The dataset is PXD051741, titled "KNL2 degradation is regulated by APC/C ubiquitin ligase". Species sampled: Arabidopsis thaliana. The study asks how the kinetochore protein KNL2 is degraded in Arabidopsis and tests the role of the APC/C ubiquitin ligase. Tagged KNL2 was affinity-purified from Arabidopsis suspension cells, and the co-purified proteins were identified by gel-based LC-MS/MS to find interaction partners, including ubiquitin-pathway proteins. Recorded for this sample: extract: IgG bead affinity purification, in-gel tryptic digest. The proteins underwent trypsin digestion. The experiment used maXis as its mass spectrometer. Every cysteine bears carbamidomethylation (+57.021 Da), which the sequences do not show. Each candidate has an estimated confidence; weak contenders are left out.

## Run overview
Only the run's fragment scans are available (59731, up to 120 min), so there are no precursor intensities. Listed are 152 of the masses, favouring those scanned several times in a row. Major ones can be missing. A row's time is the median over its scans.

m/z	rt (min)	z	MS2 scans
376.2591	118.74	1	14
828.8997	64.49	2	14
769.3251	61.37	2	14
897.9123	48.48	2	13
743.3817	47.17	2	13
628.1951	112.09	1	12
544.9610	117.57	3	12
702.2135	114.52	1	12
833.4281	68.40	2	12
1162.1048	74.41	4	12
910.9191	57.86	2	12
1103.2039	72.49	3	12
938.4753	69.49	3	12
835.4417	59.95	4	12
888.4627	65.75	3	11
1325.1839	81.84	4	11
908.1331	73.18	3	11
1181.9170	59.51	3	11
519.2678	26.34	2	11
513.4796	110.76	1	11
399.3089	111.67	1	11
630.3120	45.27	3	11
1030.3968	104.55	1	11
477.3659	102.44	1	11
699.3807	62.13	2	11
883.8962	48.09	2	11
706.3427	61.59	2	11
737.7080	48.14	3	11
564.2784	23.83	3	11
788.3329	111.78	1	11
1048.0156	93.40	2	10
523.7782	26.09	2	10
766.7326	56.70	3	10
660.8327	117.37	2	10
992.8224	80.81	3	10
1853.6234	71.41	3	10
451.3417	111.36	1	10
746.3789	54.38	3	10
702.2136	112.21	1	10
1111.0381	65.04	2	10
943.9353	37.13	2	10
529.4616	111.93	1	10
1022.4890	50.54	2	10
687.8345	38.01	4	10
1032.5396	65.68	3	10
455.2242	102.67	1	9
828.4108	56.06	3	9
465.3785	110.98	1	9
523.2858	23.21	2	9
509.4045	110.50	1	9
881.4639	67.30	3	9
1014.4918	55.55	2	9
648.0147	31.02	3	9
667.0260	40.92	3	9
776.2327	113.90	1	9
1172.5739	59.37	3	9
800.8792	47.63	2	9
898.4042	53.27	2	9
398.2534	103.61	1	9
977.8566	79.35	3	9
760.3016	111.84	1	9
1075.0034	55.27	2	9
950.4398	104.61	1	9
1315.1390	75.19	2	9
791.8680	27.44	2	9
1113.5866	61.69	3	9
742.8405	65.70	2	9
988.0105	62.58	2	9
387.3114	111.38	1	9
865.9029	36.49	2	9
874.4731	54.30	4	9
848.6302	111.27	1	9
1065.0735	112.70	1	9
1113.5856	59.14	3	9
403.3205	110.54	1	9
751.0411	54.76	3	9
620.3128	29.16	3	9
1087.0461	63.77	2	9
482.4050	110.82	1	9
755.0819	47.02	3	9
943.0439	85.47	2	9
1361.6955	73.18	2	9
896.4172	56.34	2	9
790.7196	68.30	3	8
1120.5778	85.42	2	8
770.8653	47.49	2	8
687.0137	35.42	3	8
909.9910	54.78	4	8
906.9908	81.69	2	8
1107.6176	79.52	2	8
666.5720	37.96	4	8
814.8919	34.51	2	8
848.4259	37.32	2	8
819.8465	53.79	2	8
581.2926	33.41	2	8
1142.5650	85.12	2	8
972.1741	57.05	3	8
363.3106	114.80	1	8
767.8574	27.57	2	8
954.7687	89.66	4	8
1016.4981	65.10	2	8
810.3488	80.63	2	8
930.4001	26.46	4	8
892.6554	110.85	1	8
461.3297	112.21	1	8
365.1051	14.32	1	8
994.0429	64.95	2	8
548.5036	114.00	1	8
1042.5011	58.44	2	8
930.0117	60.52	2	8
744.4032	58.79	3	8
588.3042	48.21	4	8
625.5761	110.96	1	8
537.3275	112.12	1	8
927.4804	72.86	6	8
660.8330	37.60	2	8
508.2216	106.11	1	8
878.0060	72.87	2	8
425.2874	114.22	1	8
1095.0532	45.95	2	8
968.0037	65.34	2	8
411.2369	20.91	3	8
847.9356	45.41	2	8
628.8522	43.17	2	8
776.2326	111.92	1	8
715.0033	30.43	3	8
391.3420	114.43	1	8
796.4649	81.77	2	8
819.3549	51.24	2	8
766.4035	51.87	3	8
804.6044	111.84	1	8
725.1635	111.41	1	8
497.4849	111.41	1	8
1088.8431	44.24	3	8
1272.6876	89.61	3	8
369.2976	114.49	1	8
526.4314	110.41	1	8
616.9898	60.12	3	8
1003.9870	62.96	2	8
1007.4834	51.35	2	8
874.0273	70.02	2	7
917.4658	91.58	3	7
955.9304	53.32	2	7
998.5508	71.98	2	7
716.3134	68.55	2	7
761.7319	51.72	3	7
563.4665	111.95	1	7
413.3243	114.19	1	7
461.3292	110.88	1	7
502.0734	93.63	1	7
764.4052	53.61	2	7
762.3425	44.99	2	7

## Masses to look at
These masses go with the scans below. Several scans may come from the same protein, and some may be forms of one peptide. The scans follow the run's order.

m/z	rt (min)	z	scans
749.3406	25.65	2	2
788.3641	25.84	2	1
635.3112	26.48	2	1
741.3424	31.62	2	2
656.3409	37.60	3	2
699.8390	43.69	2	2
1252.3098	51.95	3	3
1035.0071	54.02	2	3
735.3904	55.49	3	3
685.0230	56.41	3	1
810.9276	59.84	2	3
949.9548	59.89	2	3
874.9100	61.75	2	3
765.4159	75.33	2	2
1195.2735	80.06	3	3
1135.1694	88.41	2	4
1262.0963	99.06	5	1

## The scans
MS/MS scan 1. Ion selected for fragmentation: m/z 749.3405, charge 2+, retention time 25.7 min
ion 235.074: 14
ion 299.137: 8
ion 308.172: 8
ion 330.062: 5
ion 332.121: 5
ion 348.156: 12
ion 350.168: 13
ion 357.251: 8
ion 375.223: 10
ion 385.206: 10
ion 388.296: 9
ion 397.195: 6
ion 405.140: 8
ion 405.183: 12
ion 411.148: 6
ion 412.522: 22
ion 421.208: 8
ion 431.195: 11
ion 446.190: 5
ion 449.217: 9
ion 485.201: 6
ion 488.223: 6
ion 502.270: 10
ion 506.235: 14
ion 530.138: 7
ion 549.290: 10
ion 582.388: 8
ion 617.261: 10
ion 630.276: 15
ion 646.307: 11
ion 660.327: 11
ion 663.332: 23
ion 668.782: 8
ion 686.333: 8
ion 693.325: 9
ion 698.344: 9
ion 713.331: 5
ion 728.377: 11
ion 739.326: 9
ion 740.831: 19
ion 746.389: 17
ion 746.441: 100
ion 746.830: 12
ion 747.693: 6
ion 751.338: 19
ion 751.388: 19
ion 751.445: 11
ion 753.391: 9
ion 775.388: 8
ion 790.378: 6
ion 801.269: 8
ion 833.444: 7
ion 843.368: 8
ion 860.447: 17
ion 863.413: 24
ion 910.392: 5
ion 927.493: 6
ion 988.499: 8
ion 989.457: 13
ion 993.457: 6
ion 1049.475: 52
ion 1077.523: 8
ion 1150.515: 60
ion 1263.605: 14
Best hit: M[+15.9949]SLTGEAENSSDIK (high)
From: Tr-type G domain-containing protein (AXX17_At5g10290, A0A178UR52)
Labelled peaks: 235.074 b2, 348.156 b3, 375.223 y3, 385.206 b4-CH4SO, 431.195 b4-H2O, 488.223 b5-H2O, 506.235 b5, 549.290 y5, 617.261 b6-H2O, 646.307 y6-NH3, 663.332 y6, 740.831 precursor-NH3++, 863.413 y8, 1049.475 y10, 1150.515 y11, 1263.605 y12

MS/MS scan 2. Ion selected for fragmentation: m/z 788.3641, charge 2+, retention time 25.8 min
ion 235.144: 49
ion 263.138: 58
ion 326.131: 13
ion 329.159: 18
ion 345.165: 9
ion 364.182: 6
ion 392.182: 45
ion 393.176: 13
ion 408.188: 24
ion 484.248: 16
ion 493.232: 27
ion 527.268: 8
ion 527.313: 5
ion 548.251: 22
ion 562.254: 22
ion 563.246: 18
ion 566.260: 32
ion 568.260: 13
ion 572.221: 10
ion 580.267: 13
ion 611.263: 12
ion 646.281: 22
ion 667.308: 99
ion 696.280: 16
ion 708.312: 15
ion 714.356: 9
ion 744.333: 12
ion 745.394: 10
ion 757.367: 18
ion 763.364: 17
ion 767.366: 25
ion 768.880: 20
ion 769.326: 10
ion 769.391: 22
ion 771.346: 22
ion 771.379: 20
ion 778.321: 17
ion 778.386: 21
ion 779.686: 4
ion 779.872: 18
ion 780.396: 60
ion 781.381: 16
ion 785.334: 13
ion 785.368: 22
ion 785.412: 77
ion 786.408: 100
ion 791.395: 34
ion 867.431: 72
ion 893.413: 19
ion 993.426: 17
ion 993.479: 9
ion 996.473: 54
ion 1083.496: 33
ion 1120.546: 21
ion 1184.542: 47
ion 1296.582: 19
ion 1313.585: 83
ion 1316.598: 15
Best hit: YVETSESLTGTM[+15.9949]NK (high)
From: Tr-type G domain-containing protein (AXX17_At5g10290, A0A178UR52)
Labelled peaks: 235.144 a2, 263.138 b2, 364.182 a3, 392.182 b3, 408.188 y3, 493.232 b4, 548.251 y5-H2O, 562.254 b5-H2O, 566.260 y5, 580.267 b5, 667.308 y6, 763.364 y7-NH3, 778.321 b7-H2O, 780.396 y7, 867.431 y8, 996.473 y9, 1083.496 y10, 1120.546 y11-CH4SO, 1184.542 y11, 1296.582 y12-NH3, 1313.585 y12

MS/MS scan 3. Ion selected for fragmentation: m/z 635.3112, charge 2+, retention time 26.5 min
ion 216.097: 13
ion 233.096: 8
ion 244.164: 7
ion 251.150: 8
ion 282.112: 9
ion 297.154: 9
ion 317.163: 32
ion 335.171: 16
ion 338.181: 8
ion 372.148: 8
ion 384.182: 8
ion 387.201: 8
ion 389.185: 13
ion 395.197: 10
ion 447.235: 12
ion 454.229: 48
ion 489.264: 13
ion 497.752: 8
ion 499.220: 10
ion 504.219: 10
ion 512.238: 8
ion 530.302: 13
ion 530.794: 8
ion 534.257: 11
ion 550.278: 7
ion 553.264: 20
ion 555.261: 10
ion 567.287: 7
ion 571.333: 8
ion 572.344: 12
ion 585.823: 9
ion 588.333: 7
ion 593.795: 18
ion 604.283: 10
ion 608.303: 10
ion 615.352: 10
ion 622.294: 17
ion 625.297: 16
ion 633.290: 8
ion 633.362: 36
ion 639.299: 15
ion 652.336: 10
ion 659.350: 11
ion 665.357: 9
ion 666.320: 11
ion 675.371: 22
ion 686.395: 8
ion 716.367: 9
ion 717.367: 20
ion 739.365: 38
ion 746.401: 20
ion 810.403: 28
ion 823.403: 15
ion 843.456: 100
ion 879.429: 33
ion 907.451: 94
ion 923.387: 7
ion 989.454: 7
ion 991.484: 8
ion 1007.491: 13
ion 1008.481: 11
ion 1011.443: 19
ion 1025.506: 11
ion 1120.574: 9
Best hit: AGSFPASVSTM[+15.9949]AK (high)
From: AP-1 complex subunit gamma-1 (GAMMA-ADR, Q84K16)
Labelled peaks: 216.097 b3, 454.229 y9++, 489.264 y5-CH4SO, 553.264 y5, 588.333 y6-CH4SO, 652.336 y6, 675.371 y7-CH4SO, 717.367 b8, 739.365 y7, 746.401 y8-CH4SO, 810.403 y8, 843.456 y9-CH4SO, 907.451 y9

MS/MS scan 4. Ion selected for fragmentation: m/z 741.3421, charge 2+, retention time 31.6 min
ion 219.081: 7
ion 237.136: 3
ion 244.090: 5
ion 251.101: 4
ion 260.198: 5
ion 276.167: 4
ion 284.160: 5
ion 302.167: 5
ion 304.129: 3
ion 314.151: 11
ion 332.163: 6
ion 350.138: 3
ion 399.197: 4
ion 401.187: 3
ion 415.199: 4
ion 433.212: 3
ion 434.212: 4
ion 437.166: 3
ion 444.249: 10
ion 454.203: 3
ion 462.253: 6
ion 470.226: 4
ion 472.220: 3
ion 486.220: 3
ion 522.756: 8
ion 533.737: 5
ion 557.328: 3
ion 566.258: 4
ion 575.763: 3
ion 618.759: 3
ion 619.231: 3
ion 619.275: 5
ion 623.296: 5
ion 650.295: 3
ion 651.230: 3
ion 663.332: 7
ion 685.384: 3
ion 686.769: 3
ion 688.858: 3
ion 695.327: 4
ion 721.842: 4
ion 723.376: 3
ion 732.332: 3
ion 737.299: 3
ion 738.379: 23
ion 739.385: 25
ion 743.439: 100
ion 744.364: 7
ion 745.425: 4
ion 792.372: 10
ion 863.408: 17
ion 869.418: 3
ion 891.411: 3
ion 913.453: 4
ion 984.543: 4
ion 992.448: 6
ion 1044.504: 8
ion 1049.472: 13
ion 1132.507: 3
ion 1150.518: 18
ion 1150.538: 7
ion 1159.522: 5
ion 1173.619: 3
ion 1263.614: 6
Compared with scan 1, the neutral mass is about 16.00 Da lighter. The peaks in common include scan 1's y6, y8, y10, y11 and y12. Shifted by that mass: scan 1's b2 to 219.081, b3 to 332.163.
Best hit: MSLTGEAENSSDIK (high)
From: Tr-type G domain-containing protein (AXX17_At5g10290, A0A178UR52)
Labelled peaks: 219.081 b2, 260.198 y2, 314.151 b3-H2O, 332.163 b3, 415.199 b4-H2O, 433.212 b4, 444.249 y4-H2O, 462.253 y4, 472.220 b5-H2O, 575.763 y11++, 619.275 b6, 623.296 y12-H2O++, 663.332 y6, 732.332 precursor-H2O++, 792.372 y7, 863.408 y8, 992.448 y9, 1049.472 y10, 1132.507 y11-H2O, 1150.518 y11, 1263.614 y12

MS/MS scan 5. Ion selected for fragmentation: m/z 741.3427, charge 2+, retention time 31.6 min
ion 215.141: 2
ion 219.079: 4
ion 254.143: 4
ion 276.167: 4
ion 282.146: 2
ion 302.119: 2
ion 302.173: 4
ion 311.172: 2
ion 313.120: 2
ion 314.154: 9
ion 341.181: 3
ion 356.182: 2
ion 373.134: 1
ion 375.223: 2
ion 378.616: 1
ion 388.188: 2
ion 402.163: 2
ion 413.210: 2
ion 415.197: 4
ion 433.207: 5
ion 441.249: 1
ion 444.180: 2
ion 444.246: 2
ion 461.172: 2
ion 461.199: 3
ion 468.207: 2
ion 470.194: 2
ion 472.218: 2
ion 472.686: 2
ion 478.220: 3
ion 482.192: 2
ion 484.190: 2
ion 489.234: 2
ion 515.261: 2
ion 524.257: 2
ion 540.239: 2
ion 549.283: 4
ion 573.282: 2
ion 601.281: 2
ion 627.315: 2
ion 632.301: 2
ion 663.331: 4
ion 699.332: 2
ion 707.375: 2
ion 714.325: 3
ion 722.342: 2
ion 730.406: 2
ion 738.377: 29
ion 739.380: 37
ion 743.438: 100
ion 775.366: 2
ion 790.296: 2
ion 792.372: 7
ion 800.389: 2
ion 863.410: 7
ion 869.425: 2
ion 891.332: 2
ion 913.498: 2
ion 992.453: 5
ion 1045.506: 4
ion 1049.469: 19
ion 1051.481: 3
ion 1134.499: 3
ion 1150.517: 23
Same precursor as scan 4 and at about the same time. Recurring here: scan 4's b2, b4, y6, y7, y8, y9, y10 and y11.
Best hit: MSLTGEAENSSDIK (high)
From: Tr-type G domain-containing protein (AXX17_At5g10290, A0A178UR52)
Labelled peaks: 219.079 b2, 314.154 b3-H2O, 375.223 y3, 402.163 int. AENS, 415.197 b4-H2O, 433.207 b4, 444.246 y4-H2O, 472.218 b5-H2O, 549.283 y5, 632.301 y12++, 663.331 y6, 792.372 y7, 863.410 y8, 992.453 y9, 1049.469 y10, 1150.517 y11

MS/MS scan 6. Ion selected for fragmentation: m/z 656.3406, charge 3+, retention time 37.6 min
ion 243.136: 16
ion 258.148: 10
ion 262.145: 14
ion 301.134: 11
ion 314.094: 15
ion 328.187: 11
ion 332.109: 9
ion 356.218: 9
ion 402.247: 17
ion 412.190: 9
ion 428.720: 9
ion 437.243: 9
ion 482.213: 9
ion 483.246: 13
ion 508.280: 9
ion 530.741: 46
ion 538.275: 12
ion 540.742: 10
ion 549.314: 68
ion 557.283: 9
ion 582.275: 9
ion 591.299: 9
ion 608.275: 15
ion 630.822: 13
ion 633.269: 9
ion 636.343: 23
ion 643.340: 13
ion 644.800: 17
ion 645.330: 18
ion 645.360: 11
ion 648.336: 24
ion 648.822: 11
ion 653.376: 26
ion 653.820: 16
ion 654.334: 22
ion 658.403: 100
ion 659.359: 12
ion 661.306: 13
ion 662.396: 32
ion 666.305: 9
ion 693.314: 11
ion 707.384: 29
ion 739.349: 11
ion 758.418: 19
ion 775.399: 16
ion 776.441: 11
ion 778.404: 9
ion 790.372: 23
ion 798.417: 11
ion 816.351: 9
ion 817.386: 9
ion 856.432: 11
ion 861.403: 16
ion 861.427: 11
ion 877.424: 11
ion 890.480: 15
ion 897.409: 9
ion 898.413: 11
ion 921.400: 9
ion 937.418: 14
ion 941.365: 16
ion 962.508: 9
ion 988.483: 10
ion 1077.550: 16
Best hit: AQTVHVAPSADNNLFQVR (fairly high)
From: hypothetical protein (At3g05850, A0A384KT86)
Labelled peaks: 402.247 y3, 549.314 y4, 630.822 y11++, 636.343 b6, 644.800 b13-NH3++, 662.396 y5, 707.384 b7, 775.399 y14-H2O++, 776.441 y6, 890.480 y7, 962.508 b10, 988.483 y8-NH3, 1077.550 b11

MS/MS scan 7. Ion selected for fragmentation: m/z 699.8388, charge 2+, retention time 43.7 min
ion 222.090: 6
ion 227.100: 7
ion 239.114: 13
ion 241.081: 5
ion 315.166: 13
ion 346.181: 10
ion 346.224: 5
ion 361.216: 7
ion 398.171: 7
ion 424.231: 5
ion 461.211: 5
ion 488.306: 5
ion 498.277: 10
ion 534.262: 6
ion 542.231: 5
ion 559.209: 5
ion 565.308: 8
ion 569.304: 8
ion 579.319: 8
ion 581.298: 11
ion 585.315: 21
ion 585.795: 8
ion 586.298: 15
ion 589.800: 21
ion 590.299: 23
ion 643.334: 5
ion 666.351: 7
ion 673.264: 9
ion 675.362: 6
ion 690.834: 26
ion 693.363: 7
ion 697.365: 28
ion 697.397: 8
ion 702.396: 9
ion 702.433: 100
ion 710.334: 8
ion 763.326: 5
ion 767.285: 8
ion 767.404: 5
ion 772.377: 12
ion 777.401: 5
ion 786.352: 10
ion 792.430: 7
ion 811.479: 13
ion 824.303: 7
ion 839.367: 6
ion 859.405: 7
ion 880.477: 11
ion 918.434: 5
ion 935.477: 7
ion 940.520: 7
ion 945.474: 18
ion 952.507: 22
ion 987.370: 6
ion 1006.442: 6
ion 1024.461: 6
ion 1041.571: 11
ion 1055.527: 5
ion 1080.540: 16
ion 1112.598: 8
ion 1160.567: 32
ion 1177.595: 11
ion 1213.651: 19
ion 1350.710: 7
Best hit: HTPEEWMLLDK (fairly high)
From: Tr-type G domain-containing protein (AXX17_At5g10290, A0A178UR52)
Labelled peaks: 239.114 b2, 488.306 y4, 690.834 precursor-H2O++, 1006.442 b8-H2O, 1024.461 b8, 1160.567 y9

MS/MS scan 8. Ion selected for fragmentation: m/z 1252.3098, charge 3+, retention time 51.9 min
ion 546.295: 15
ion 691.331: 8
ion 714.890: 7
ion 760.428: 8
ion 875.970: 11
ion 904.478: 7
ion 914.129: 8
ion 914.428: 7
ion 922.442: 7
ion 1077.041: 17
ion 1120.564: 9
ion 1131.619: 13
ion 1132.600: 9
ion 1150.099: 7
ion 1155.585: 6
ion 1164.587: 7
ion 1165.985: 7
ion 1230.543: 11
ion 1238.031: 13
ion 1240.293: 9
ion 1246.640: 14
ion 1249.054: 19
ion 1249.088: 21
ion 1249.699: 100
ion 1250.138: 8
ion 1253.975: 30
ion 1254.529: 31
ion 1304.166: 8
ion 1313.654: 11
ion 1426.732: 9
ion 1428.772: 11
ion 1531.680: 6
Best hit: KPVILADGTYATQSAASETTFSSPTVVQGSLTSGNLR (fairly high)
From: Coatomer subunit beta-2 (At4g31490, Q9SV20) (or a close relative)
Labelled peaks: 546.295 y5, 714.890 y14++, 760.428 y7, 904.478 y9, 1077.041 b21++, 1120.564 b22++, 1131.619 y11, 1155.585 y23++, 1246.640 precursor-NH3+++, 1304.166 b26-NH3++, 1313.654 y26++, 1428.772 y14

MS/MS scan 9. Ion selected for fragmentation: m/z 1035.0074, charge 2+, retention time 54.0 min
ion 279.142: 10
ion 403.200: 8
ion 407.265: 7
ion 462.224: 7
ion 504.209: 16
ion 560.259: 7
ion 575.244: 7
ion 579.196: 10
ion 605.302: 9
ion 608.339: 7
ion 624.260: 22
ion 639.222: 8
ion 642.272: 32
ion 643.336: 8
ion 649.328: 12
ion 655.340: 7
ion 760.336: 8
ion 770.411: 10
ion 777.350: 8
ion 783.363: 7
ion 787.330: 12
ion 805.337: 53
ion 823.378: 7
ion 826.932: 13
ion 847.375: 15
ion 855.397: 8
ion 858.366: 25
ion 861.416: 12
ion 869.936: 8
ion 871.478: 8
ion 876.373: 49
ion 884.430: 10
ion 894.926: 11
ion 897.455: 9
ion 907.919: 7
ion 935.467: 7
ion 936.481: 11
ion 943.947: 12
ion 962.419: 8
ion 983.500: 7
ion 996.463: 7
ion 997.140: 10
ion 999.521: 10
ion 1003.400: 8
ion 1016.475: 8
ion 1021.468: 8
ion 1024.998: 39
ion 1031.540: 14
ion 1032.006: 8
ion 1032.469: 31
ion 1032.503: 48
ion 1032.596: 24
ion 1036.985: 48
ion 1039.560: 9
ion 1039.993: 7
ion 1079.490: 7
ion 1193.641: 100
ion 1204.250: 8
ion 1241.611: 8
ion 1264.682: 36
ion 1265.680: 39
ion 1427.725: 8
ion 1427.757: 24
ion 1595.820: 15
Best hit: EATN[+0.9840]GPAYAPIVAYESSSLK (fairly high)
From: AP-1 complex subunit gamma-1 (GAMMA-ADR, Q84K16)
Labelled peaks: 403.200 int. PAYA, 624.260 b7-H2O, 642.272 b7, 787.330 b8-H2O, 805.337 b8, 826.932 y16++, 858.366 b9-H2O, 876.373 b9, 884.430 y8, 983.500 y9, 1193.641 y11, 1264.682 y12, 1265.680 y12 iso1, 1427.757 y13, 1595.820 y15

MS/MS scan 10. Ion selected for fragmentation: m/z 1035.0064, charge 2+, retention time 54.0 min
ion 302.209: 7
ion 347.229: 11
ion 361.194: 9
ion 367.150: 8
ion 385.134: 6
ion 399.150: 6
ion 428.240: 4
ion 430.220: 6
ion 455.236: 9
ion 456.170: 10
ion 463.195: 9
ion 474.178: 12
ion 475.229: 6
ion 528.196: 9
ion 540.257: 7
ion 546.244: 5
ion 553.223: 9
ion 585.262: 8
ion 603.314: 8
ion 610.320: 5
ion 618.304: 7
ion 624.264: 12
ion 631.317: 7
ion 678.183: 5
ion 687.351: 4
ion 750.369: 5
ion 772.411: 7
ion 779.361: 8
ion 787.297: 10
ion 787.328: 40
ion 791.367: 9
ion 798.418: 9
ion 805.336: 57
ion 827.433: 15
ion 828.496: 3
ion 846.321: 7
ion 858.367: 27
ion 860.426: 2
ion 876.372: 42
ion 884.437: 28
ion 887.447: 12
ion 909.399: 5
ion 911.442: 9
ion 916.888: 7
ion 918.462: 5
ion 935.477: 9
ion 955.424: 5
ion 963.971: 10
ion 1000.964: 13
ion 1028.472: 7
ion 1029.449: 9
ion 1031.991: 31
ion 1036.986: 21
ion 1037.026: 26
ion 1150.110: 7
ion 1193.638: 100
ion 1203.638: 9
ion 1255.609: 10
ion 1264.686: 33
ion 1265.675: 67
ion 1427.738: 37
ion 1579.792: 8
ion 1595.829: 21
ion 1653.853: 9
The same precursor as scan 9 and at about the same time. Recurring here: scan 9's b8, b9, y8, y11, y12, y13 and y15.
Best hit: EATN[+0.9840]GPAYAPIVAYESSSLK (medium)
From: AP-1 complex subunit gamma-1 (GAMMA-ADR, Q84K16), if the peptide is right
Labelled peaks: 347.229 y3, 399.150 b4-H2O, 456.170 b5-H2O, 474.178 b5, 553.223 b6-H2O, 624.264 b7-H2O, 787.328 b8-H2O, 798.418 y15++, 805.336 b8, 858.367 b9-H2O, 876.372 b9, 884.437 y8, 1193.638 y11, 1264.686 y12, 1427.738 y13, 1595.829 y15

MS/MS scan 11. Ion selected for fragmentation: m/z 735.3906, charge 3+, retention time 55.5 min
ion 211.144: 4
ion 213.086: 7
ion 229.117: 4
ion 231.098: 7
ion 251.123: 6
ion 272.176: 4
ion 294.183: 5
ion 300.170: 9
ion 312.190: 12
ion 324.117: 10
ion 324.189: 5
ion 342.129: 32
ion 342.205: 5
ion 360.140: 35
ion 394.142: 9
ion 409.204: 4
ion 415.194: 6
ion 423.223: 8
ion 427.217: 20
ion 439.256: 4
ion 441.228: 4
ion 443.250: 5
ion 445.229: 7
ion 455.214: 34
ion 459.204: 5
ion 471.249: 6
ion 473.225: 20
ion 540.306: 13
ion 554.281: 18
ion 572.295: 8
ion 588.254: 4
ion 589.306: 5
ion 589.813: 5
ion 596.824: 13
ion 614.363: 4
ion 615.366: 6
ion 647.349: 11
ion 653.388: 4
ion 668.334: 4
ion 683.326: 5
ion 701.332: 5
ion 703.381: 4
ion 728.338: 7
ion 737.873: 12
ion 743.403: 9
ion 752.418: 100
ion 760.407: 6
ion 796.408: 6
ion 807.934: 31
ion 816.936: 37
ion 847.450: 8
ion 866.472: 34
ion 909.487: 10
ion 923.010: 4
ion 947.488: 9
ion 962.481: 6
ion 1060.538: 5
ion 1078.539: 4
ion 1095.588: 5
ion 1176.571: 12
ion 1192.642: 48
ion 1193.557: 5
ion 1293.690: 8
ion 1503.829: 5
Best hit: ETEIVEPLTPSVLQNLEHR (high)
From: Coatomer subunit beta-2 (At4g31490, Q9SV20) (or a close relative)
Labelled peaks: 211.144 int. PL, 213.086 b2-H2O, 229.117 int. VE, 231.098 b2, 294.183 int. PLT-H2O, 312.190 int. PLT, 342.129 b3-H2O, 360.140 b3, 439.256 int. IVEP, 443.250 int. TEIV, 445.229 a4, 455.214 b4-H2O, 473.225 b4, 554.281 b5-H2O, 572.295 b5, 596.824 y10++, 647.349 y11++, 683.326 b6-H2O, 701.332 b6, 743.403 y13-H2O++, 752.418 y13++, 796.408 y6, 807.934 y14-H2O++, 816.936 y14++, 866.472 y15++, 909.487 y7, 923.010 y16++, 1095.588 y9, 1192.642 y10, 1293.690 y11, 1503.829 y13
Looks chimeric with: MFDMGFEPQITR (2+), giving 394.142 b3, 614.363 y5, 947.488 y8, 1078.539 y9, 1193.557 y10

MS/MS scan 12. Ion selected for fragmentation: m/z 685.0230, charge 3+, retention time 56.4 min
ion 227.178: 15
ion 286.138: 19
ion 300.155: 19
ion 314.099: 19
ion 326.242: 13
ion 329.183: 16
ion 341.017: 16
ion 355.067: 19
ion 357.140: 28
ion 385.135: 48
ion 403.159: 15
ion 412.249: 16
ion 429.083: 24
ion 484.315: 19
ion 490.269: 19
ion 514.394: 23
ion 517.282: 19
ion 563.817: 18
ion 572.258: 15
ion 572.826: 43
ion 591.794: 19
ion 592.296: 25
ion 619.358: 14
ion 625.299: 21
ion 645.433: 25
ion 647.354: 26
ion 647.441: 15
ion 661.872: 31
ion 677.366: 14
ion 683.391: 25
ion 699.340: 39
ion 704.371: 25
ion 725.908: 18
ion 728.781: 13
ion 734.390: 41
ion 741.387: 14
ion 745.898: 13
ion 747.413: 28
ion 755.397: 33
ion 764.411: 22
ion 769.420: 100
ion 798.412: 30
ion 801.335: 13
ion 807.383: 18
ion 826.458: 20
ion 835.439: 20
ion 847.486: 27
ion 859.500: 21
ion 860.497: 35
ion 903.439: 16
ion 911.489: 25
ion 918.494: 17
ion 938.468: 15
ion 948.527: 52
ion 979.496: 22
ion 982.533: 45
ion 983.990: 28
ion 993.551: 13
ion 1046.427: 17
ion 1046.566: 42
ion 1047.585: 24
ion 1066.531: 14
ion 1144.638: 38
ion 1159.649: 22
Best hit: ESDALSQLNLAIVGHVDSGK (fairly high)
From: Tr-type G domain-containing protein (AXX17_At5g10290, A0A178UR52)
Labelled peaks: 300.155 int. DAL, 314.099 b3-H2O, 329.183 int. LSQ, 385.135 b4-H2O, 625.299 y6-NH3, 661.872 y13++, 699.340 y7, 725.908 y14++, 769.420 y15++, 798.412 y8, 911.489 y9, 982.533 y10

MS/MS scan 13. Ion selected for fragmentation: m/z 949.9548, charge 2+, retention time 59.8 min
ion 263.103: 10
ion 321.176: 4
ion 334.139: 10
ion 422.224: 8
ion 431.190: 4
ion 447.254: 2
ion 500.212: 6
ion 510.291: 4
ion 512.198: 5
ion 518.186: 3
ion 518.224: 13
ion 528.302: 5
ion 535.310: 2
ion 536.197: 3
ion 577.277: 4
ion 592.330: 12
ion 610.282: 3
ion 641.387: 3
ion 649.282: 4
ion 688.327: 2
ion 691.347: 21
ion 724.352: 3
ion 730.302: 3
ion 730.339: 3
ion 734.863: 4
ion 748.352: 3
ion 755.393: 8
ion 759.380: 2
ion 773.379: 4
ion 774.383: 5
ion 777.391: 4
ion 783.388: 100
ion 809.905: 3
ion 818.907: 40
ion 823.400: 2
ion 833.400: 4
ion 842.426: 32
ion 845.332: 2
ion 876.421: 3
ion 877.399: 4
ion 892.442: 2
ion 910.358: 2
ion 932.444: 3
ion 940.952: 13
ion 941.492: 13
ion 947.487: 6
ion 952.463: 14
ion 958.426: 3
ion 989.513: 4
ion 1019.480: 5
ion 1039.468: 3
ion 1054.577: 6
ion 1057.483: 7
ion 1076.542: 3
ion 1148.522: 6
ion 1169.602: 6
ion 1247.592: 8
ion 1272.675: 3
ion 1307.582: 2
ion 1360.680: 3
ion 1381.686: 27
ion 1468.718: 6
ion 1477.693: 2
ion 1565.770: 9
Best hit: FDAPSPDDLVSYGLTSSK (high)
From: Tr-type G domain-containing protein (AXX17_At5g10290, A0A178UR52)
Labelled peaks: 263.103 b2, 321.176 y3, 334.139 b3, 422.224 y4, 431.190 b4, 500.212 b5-H2O, 512.198 int. PSPDD, 518.224 b5, 535.310 y5, 592.330 y6, 691.347 y13++, 730.302 b7, 734.863 y14++, 755.393 y7, 774.383 y15-H2O++, 783.388 y15++, 809.905 y16-H2O++, 818.907 y16++, 842.426 y8, 845.332 b8, 876.421 y17++, 940.952 precursor-H2O++, 941.492 y9, 1039.468 b10-H2O, 1054.577 y10, 1057.483 b10, 1169.602 y11, 1307.582 b12, 1381.686 y13, 1468.718 y14, 1477.693 b14, 1565.770 y15

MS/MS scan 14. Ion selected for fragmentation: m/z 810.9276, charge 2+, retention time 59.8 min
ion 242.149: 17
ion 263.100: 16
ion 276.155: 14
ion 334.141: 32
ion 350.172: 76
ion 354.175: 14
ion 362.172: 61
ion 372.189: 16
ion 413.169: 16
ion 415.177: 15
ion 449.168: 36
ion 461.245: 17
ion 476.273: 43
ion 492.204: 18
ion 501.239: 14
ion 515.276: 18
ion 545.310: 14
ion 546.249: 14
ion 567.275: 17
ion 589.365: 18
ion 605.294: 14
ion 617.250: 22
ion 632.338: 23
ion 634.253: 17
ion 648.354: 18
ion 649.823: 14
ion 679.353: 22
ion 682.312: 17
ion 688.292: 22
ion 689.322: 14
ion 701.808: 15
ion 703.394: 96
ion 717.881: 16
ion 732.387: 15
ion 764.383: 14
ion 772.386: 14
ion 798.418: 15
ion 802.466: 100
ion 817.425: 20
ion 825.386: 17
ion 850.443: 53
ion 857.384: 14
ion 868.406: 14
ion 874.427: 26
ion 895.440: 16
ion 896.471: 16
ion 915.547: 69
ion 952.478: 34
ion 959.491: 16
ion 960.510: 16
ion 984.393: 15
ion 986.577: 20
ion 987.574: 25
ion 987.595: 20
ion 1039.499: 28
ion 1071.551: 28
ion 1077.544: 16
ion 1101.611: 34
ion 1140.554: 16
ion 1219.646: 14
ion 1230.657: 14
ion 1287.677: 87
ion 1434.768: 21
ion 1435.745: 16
Best hit: SVFGEDALVNLSIEK (high)
From: Coatomer subunit beta-2 (At4g31490, Q9SV20)
Labelled peaks: 276.155 y2, 334.141 int. FGE, 449.168 int. FGED, 476.273 y4, 589.365 y5, 617.250 b6-H2O, 688.292 b7-H2O, 703.394 y6, 717.881 y13++, 802.466 y7, 915.547 y8, 986.577 y9, 987.574 y9 iso1, 1101.611 y10, 1230.657 y11, 1287.677 y12, 1434.768 y13

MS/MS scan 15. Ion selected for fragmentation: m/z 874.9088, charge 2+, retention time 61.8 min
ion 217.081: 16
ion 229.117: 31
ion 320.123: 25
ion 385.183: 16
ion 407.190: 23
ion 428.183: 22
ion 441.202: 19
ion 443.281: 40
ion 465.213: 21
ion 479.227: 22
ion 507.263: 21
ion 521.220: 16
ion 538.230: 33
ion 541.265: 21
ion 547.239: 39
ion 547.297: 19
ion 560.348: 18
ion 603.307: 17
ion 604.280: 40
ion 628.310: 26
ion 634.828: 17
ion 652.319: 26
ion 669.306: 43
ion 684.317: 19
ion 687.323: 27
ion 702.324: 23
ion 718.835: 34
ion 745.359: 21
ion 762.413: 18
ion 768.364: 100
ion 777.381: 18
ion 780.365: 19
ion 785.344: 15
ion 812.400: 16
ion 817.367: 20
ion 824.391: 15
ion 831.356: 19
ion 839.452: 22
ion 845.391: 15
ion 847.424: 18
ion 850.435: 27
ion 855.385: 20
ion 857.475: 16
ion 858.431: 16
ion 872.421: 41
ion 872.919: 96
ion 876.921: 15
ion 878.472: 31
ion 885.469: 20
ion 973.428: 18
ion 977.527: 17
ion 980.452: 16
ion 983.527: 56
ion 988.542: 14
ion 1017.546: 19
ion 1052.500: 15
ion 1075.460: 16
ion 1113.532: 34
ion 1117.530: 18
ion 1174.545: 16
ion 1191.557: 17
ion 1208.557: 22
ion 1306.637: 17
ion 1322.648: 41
Best hit: TQTTHAQPDDLIDFF (low)
From: Coatomer subunit beta-2 (At4g31490, Q9SV20) (or a close relative), if the peptide is right
Labelled peaks: 428.183 y3, 541.265 y4, 652.319 b12-H2O++, 718.835 b13++, 768.364 b7, 824.391 y14++, 980.452 b9, 1208.557 b11

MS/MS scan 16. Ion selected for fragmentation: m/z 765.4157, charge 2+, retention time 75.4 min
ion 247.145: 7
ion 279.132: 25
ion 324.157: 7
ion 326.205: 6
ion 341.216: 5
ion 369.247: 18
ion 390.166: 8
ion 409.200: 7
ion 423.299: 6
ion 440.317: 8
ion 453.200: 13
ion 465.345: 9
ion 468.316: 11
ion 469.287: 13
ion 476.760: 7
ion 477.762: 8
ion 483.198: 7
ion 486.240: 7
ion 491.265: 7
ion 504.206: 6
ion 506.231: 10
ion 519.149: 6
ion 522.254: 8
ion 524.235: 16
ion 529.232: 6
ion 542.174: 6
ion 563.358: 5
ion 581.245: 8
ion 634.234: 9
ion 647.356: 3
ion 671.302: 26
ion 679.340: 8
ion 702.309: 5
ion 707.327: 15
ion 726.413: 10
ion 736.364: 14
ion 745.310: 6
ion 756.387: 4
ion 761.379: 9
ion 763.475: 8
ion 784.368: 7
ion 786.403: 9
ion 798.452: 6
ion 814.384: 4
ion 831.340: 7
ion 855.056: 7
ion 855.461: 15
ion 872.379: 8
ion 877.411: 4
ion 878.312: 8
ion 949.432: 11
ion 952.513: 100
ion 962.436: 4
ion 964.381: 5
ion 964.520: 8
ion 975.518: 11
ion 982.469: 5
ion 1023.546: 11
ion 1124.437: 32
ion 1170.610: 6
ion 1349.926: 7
Best hit: none found

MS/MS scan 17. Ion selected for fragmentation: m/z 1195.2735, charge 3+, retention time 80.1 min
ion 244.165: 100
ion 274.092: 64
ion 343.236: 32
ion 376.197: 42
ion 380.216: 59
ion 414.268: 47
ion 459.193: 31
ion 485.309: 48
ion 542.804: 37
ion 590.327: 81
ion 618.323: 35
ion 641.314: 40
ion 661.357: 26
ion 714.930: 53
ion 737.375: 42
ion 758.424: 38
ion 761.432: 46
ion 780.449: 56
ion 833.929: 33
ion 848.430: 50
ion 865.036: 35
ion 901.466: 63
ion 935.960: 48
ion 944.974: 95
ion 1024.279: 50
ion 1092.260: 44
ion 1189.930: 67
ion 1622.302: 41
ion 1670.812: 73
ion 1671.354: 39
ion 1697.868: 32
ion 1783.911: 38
Best hit: TPGNLQTTNVQATFTNLSPNTFTDFIFQAAVPK (very low) / TPGNLQTTNVQATFTNLSPNTFTDFLFQAAVPK (very low)
Mass alone cannot separate the I and L versions.
From: AP-1 complex subunit gamma-1 (GAMMA-ADR, Q84K16), if the peptide is right
Labelled peaks (best match): 244.165 y2, 343.236 y3, 414.268 y4, 485.309 y5, 848.430 y15++, 1670.812 b16-H2O, 1783.911 b17-H2O

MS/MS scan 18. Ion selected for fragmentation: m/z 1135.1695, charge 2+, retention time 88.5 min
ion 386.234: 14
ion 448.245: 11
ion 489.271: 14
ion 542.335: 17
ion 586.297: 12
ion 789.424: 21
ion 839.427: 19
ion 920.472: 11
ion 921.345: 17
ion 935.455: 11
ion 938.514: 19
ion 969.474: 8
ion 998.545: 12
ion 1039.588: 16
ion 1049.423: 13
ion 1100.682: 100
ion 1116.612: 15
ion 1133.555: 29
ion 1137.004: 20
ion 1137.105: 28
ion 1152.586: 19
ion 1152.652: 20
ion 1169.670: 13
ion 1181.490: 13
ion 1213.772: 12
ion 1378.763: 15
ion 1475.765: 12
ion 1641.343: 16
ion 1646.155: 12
Best hit: AIMLLLNGETIPQLFITIIR (low)
From: Coatomer subunit beta-2 (At4g31490, Q9SV20) (or a close relative), if the peptide is right
Labelled peaks: 542.335 b5, 938.514 b9-NH3, 1100.682 y9, 1152.652 b11-NH3, 1169.670 b11, 1213.772 y10

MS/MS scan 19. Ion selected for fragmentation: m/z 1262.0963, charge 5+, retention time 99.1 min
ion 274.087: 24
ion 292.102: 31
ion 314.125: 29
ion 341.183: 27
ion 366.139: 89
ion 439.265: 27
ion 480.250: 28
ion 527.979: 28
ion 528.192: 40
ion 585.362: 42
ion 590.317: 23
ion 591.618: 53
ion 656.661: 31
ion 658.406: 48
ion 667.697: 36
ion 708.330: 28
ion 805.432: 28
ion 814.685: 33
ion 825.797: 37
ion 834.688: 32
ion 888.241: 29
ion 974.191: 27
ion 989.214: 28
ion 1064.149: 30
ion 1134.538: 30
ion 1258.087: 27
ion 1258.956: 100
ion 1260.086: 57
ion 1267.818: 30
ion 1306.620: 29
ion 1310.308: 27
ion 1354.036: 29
Best hit: unassigned

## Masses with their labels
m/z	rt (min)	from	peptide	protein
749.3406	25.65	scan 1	M[+15.9949]SLTGEAENSSDIK	Tr-type G domain-containing protein (A0A178UR52)
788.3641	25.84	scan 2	YVETSESLTGTM[+15.9949]NK	Tr-type G domain-containing protein (A0A178UR52)
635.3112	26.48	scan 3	AGSFPASVSTM[+15.9949]AK	GAMMA-ADR
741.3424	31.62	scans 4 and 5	MSLTGEAENSSDIK	Tr-type G domain-containing protein (A0A178UR52)
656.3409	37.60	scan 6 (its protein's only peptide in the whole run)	AQTVHVAPSADNNLFQVR	hypothetical protein (A0A384KT86) (rests on one peptide)
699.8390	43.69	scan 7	HTPEEWMLLDK	Tr-type G domain-containing protein (A0A178UR52)
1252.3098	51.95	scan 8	KPVILADGTYATQSAASETTFSSPTVVQGSLTSGNLR	At4g31490 (or a close relative)
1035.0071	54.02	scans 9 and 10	EATN[+0.9840]GPAYAPIVAYESSSLK	GAMMA-ADR
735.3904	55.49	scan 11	ETEIVEPLTPSVLQNLEHR	At4g31490 (or a close relative)
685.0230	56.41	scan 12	ESDALSQLNLAIVGHVDSGK	Tr-type G domain-containing protein (A0A178UR52)
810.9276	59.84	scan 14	SVFGEDALVNLSIEK	At4g31490
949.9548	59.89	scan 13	FDAPSPDDLVSYGLTSSK	Tr-type G domain-containing protein (A0A178UR52)
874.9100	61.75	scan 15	TQTTHAQPDDLIDFF (only a guess)	At4g31490 (or a close relative), if the peptide is right
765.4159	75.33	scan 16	not assigned	-
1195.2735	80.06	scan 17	TPGNLQTTNVQATFTNLSPNTFTDFIFQAAVPK (only a guess)	GAMMA-ADR, if the peptide is right
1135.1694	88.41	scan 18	AIMLLLNGETIPQLFITIIR (uncertain)	At4g31490 (or a close relative), if the peptide is right
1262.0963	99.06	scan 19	not assigned	-

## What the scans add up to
- Scans 1, 2, 4, 5, 7, 12 and 13: 5 peptides of Tr-type G domain-containing protein (AXX17_At5g10290, A0A178UR52). These scans cover residues 164-181, 256-283 and 293-323 of its 738 residues.
- Scans 3 and 9: 2 peptides of AP-1 complex subunit gamma-1 (GAMMA-ADR, Q84K16). These scans cover residues 603-615 and 751-770 of its 876 residues. Scans 10 and 17 may belong here too.
- Scans 8, 11 and 14: 3 peptides of Coatomer subunit beta-2 (At4g31490, Q9SV20). These scans cover residues 125-143, 511-547 and 899-913 of its 948 residues. 2 of the peptides could also come from a close relative. Scans 15 and 18 may belong here too.